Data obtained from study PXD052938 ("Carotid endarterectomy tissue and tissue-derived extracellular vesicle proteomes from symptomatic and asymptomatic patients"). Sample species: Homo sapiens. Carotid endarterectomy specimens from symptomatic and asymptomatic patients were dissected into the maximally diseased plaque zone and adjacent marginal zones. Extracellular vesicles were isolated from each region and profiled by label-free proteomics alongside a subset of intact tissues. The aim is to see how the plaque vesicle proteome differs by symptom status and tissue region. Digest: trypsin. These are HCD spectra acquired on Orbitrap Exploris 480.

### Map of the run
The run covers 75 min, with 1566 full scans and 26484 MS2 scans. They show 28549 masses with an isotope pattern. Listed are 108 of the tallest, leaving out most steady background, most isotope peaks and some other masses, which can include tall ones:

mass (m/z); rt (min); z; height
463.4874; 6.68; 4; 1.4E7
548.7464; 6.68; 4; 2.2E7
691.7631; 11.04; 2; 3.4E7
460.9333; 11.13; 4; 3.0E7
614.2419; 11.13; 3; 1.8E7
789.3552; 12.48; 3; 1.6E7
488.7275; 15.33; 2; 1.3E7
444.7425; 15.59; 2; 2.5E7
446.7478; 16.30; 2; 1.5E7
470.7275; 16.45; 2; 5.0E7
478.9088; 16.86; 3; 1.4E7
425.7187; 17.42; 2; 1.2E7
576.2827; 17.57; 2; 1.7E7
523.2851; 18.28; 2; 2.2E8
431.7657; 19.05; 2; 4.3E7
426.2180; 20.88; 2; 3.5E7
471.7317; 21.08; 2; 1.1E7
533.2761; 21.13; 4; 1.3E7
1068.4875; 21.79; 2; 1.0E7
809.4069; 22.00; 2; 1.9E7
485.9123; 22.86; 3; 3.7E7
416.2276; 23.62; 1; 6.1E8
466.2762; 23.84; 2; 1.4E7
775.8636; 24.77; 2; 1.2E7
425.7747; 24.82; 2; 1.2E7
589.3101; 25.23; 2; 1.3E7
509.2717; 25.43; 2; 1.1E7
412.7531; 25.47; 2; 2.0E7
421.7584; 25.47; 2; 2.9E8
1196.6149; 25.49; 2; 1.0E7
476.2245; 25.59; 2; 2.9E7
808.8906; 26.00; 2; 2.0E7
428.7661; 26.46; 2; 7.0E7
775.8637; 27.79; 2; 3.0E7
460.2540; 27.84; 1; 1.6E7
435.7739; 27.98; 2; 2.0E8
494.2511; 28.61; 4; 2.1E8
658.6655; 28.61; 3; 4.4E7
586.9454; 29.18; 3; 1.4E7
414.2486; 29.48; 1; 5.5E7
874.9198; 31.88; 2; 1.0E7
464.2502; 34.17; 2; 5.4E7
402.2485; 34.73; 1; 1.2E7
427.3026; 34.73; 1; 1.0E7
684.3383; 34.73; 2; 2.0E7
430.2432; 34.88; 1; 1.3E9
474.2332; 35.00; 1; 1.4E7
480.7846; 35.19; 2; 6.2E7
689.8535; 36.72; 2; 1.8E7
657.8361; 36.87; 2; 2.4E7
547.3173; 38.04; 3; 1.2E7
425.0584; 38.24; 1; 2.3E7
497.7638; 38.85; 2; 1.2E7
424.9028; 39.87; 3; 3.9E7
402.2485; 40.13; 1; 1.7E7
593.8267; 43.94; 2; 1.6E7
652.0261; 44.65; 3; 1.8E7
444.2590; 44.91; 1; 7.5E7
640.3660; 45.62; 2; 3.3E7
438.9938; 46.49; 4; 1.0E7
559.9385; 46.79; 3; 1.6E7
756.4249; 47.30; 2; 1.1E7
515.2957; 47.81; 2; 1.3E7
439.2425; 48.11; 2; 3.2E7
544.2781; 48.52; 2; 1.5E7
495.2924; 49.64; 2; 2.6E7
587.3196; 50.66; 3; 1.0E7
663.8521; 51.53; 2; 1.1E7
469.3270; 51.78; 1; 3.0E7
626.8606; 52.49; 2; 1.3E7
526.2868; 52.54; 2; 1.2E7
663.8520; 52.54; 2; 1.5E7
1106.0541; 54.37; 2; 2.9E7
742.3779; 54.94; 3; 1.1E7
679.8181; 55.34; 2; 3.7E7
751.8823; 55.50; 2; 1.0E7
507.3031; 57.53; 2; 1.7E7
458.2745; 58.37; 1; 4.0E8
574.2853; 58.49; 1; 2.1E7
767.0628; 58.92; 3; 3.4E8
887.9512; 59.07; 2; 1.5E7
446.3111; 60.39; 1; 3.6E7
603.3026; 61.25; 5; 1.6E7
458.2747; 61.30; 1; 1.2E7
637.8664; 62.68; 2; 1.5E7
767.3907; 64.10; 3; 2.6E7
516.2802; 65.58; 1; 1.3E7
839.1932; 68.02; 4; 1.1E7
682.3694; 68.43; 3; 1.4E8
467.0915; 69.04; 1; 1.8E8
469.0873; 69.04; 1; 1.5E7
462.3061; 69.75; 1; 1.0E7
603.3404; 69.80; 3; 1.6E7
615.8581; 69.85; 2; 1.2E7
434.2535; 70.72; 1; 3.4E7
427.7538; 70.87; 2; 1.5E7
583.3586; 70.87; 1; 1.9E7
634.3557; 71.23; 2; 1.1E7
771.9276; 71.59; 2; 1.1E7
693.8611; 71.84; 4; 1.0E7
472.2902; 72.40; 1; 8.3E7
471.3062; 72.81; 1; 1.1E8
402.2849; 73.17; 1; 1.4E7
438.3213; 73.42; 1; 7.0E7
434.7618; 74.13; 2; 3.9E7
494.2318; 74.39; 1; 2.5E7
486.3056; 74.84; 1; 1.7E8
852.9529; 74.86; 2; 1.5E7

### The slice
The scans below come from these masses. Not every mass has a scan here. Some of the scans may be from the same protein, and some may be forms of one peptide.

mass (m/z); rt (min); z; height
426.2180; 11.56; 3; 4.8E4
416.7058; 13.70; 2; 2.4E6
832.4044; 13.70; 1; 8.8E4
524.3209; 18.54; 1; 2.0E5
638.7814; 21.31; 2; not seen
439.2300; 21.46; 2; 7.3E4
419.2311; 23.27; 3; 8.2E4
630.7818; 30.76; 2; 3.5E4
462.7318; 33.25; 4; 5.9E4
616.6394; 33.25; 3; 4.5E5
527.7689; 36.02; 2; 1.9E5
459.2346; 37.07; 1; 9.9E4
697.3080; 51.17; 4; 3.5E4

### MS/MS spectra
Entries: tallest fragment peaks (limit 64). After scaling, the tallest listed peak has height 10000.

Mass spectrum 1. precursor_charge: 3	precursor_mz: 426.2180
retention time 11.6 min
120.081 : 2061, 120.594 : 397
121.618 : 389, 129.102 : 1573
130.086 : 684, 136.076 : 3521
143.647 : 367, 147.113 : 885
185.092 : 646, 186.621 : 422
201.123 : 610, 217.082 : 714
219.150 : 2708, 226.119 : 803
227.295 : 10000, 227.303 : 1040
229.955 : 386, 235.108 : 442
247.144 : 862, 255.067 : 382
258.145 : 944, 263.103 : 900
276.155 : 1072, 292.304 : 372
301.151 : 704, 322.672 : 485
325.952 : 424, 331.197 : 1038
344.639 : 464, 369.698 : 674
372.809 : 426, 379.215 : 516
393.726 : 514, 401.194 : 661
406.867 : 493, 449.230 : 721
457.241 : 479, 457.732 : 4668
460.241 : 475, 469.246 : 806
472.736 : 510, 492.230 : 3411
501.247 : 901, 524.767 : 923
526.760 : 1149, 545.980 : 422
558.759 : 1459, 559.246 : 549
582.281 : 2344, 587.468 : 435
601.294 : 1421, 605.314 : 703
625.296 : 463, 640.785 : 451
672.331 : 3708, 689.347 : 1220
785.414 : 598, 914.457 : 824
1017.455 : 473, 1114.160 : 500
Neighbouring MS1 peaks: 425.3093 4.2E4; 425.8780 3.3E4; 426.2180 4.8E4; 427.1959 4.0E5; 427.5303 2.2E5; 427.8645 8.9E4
Potential peptides:
* IDRTDAISEEK (99%)
Explained peaks:
  129.10 y1-H2O
  130.09 y1-NH3
  147.11 y1
  201.12 a2
  258.15 y2-H2O
  276.16 y2
  301.15 b5²⁺
  492.23 y4
  501.25 b9²⁺
  524.77 y9²⁺
  582.28 y10²⁺
  601.29 b5
  605.31 y5
  672.33 b6
  785.41 b7

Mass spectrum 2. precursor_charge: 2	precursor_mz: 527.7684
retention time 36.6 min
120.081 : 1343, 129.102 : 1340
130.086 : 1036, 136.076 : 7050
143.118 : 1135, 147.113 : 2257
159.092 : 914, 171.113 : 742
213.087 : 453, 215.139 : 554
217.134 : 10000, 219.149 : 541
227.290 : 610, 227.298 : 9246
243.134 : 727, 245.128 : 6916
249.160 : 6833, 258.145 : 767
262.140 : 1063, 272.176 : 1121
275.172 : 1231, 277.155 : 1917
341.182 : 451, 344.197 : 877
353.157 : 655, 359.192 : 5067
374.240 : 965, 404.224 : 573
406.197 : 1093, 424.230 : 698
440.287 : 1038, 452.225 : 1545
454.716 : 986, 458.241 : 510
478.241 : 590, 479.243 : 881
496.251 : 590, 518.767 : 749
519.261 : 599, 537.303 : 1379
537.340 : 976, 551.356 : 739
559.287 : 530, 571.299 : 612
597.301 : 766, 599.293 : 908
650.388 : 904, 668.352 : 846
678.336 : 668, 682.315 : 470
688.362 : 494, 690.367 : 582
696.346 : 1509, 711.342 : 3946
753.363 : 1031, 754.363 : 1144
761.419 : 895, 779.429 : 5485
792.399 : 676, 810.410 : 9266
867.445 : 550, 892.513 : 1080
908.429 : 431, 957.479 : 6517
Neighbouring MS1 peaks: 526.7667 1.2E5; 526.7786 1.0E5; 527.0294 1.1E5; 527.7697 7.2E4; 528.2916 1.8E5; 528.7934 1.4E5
Potential peptides:
* PFVNTHPDK (99%)
Explained peaks:
  120.08 F immonium
  129.10 y1-H2O
  130.09 y1-NH3
  147.11 y1
  213.09 internal PD
  217.13 a2
  245.13 b2
  262.14 y2
  341.18 y3-H2O
  344.20 b3
  353.16 internal NTH
  359.19 y3
  452.23 internal VNTH
  454.72 b8²⁺
  458.24 b4
  478.24 y4-H2O
  479.24 y8²⁺
  496.25 y4
  518.77 precursor-H2O²⁺
  519.26 precursor-NH3²⁺
  559.29 b5
  597.30 y5
  668.35 a6
  678.34 b6-H2O
  696.35 b6
  711.34 y6
  792.40 y7-H2O
  810.41 y7
  908.43 b8
  957.48 y8

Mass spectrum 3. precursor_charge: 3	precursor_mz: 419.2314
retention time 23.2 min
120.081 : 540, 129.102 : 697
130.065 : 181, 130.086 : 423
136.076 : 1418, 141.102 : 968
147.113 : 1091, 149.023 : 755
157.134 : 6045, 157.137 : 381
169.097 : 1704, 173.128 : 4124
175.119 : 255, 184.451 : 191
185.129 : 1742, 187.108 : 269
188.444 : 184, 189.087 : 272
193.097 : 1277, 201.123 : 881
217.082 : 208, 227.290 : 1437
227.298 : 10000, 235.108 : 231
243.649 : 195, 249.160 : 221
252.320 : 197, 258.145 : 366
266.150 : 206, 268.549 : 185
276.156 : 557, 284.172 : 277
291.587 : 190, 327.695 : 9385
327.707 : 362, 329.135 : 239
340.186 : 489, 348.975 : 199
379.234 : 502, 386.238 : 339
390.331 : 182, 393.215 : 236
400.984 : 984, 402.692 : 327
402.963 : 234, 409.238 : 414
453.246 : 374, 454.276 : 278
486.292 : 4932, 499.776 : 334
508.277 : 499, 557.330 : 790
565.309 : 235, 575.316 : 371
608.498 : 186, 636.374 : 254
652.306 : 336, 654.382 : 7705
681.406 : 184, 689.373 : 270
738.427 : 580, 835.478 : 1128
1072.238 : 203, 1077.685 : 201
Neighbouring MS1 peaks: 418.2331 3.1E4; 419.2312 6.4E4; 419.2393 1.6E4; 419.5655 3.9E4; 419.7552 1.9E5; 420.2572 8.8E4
Potential peptides:
* SLGYPGVQAVHK (99%)
Explained peaks:
  129.10 y1-H2O
  130.09 y1-NH3
  136.08 Y immonium
  147.11 y1
  173.13 a2
  201.12 b2
  258.15 b3
  284.17 y2
  454.28 y4
  499.78 y9²⁺
  565.31 y5-NH3
  681.41 y6
  738.43 y7
  835.48 y8

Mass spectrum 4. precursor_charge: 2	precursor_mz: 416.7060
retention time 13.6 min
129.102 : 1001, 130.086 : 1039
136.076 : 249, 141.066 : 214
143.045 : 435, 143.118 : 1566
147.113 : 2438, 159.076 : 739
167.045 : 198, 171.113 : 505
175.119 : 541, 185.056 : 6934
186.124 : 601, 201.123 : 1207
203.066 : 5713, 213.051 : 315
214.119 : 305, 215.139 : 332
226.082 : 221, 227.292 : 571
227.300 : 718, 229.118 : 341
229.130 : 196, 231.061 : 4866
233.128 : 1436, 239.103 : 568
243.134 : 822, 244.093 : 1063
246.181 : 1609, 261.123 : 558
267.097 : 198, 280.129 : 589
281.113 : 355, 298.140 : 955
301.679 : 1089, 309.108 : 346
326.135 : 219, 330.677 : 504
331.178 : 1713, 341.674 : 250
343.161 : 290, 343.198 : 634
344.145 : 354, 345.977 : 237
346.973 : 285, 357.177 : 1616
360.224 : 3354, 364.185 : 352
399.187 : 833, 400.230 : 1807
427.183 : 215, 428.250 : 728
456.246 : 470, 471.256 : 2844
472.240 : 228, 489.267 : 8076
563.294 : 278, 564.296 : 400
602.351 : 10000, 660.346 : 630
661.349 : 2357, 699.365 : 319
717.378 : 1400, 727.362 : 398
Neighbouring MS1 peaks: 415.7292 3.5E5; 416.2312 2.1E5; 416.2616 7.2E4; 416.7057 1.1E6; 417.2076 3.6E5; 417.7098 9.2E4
Potential peptides:
* DDLENVK (99%)
Explained peaks:
  129.10 y1-H2O
  130.09 y1-NH3
  147.11 y1
  186.12 internal NV-CO
  201.12 internal DL-CO
  203.07 a2
  213.05 b2-H2O
  214.12 internal NV
  215.14 internal LE-CO
  226.08 internal EN-H2O
  229.12 internal DL
  231.06 b2
  243.13 internal LE
  244.09 internal EN
  246.18 y2
  301.68 y5²⁺
  326.14 b3-H2O
  343.16 internal ENV
  343.20 y3-NH3
  344.15 b3
  357.18 internal LEN
  360.22 y3
  456.25 internal LENV
  471.26 y4-H2O
  472.24 y4-NH3
  489.27 y4
  602.35 y5
  699.37 y6-H2O
  717.38 y6

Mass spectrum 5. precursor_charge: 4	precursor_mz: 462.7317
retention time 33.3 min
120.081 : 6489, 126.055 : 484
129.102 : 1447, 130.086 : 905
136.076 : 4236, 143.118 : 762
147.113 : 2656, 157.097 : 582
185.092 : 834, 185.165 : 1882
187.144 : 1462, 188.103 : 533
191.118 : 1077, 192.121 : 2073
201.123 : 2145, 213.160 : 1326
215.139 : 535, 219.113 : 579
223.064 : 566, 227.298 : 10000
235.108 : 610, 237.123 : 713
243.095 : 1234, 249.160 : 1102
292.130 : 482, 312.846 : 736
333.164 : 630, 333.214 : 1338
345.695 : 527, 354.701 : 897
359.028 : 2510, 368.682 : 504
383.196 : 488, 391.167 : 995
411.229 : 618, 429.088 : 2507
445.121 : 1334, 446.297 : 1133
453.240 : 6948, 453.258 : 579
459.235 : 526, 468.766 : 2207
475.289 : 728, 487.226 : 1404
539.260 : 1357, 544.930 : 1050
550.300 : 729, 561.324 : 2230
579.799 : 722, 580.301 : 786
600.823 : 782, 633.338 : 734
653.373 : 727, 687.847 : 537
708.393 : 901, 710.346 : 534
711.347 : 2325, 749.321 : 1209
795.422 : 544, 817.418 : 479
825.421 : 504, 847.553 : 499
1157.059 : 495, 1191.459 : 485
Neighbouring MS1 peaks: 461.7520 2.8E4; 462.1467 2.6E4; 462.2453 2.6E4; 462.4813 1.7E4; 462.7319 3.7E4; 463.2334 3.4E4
Potential peptides:
* RSNEFDYPSVGQLAHK (90%)
Explained peaks:
  120.08 F immonium
  129.10 y1-H2O
  130.09 y1-NH3
  136.08 Y immonium
  147.11 y1
  312.85 y9³⁺
  468.77 y9²⁺
  487.23 b4
  550.30 y10²⁺
  653.37 y6
  749.32 b6
Probably mixed in: QSFDLSVK, charge 2, m/z 462.25; its peaks: y3 333.21, y4 446.30, y5 561.32, y6 708.39, y7 795.42

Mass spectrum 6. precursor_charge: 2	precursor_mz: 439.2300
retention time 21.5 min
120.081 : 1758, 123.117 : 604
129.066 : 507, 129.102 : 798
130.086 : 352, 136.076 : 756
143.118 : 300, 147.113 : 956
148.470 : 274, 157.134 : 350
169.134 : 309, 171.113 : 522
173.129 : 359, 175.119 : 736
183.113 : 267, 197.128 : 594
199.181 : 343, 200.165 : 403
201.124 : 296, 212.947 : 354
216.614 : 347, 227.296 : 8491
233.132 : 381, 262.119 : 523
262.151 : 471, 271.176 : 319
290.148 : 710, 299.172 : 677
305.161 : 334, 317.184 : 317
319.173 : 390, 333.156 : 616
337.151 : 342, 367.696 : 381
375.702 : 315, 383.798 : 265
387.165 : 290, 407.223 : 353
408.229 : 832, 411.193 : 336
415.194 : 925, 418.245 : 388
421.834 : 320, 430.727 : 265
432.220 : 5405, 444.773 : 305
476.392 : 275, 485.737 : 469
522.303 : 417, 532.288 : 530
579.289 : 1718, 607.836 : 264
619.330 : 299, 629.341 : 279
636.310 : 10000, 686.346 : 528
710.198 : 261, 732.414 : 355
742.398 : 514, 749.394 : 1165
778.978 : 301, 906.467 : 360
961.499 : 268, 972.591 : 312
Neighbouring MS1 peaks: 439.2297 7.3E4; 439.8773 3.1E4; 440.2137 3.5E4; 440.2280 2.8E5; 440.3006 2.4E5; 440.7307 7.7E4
Potential peptides:
* GAIGFP(ox)GSR (90%)
Explained peaks:
  120.08 F immonium
  129.07 b2
  143.12 internal IG-CO
  171.11 internal IG
  175.12 y1
  216.61 y4²⁺
  262.15 y2
  271.18 a4
  290.15 y5²⁺
  299.17 b4
  319.17 y3
  415.19 y4-NH3
  432.22 y4
  579.29 y5
  636.31 y6
  749.39 y7

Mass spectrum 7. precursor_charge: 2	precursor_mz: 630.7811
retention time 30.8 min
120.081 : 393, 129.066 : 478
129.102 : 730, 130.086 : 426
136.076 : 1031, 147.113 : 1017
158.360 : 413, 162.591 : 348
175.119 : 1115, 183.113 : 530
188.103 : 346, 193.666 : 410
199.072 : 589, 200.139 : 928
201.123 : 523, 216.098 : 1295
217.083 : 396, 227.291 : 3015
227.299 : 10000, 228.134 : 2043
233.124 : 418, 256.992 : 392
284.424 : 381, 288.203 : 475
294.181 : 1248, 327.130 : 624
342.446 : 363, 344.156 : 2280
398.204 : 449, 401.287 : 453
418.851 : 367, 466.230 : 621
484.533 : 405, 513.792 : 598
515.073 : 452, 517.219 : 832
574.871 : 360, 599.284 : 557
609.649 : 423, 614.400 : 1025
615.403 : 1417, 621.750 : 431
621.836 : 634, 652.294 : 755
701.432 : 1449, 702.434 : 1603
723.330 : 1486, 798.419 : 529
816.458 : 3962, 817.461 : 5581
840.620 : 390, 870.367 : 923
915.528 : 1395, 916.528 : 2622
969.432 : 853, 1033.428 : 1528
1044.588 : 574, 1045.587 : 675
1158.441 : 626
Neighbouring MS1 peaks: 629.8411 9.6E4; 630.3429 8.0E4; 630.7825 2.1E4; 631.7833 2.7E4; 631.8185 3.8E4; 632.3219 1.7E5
Potential peptides:
* INYM(ox)AADGDFK (99%)
Explained peaks:
  120.08 F immonium
  129.10 y1-H2O
  130.09 y1-NH3
  136.08 Y immonium
  147.11 y1
  200.14 a2
  228.13 b2
  294.18 y2
  466.23 y4
  517.22 y9²⁺
  652.29 y6
  723.33 y7
  870.37 y8
  969.43 y9-CH4SO
  1033.43 y9

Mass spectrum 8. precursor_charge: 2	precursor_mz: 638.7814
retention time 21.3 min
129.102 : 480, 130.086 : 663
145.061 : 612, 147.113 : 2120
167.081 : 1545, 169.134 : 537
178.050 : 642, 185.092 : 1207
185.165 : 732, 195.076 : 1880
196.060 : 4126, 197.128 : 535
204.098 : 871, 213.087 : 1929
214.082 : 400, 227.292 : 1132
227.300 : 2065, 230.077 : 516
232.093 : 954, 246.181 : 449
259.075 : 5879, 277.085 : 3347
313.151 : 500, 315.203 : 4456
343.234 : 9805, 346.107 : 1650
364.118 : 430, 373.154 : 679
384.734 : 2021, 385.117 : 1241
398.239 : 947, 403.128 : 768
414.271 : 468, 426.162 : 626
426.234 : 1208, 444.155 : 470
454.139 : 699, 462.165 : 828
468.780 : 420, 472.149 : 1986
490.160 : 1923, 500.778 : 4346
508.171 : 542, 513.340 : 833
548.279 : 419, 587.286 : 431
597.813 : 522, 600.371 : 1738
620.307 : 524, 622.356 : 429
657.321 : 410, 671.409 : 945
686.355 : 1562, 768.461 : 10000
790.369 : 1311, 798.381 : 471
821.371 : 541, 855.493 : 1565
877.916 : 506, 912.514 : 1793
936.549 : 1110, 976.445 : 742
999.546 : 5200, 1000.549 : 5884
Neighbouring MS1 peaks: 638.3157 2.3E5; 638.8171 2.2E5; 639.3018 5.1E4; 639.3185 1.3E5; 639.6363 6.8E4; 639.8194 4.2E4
Potential peptides:
* DGGAWGTEQREA (60%)
Explained peaks:
  145.06 a2
  230.08 b3
  790.37 y7
  976.45 y8

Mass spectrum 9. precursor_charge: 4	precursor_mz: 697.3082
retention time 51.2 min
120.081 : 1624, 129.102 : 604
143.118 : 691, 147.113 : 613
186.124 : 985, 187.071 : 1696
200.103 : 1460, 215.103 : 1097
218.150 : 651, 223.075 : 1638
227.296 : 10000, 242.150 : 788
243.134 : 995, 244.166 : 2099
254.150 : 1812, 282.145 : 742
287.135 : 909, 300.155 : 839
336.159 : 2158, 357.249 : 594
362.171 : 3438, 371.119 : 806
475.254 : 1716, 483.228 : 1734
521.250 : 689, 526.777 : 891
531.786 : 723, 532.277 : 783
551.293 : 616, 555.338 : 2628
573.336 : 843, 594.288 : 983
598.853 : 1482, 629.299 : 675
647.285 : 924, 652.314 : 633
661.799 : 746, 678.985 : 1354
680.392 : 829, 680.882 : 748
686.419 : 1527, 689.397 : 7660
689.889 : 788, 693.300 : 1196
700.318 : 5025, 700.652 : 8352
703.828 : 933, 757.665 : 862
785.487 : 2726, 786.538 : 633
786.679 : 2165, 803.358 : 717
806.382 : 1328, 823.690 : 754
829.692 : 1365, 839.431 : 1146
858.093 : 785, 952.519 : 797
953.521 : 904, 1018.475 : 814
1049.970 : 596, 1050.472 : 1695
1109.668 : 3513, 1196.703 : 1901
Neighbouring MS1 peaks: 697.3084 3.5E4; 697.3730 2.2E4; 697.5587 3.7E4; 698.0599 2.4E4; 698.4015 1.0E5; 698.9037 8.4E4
Potential peptides:
* EGIESGDPGTDDGRFYFHLGDAM(ox)QR (90%)
Explained peaks:
  120.08 F immonium
  187.07 b2
  282.15 b3-H2O
  300.16 b3
  521.25 y4
  629.30 y6-CH4SO
  693.30 y6
  700.32 y18³⁺
  700.65 y18³⁺ M+1
  757.67 y20³⁺
  786.68 y21³⁺
  806.38 y7
  829.69 y22³⁺
  1049.97 y18²⁺

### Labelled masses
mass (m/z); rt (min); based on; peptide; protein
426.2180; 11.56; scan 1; IDRTDAISEEK; SAR1A
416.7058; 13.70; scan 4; DDLENVK; ITGB1
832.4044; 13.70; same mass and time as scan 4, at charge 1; DDLENVK; ITGB1
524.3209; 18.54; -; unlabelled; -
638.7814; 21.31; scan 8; DGGAWGTEQREA (uncertain); LGALS1, if the peptide is right
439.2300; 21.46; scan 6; GAIGFP(ox)GSR; MSR1
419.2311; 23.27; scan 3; SLGYPGVQAVHK; MSR1
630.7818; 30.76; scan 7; INYM(ox)AADGDFK; LGALS1
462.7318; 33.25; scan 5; RSNEFDYPSVGQLAHK; ITGB2
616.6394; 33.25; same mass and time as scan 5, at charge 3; RSNEFDYPSVGQLAHK; ITGB2
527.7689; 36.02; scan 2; PFVNTHPDK; ITGB2
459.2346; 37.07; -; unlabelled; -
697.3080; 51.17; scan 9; EGIESGDPGTDDGRFYFHLGDAM(ox)QR; ASPH

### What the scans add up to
- Scans 2 and 5: 2 peptides of Integrin beta-2 (ITGB2, P05107). These scans cover residues 178-186 and 295-310 of its 769 residues.
- Scans 3 and 6: 2 peptides of Macrophage scavenger receptor types I and II (MSR1, P21757). These scans cover residues 309-317 and 390-401 of its 451 residues.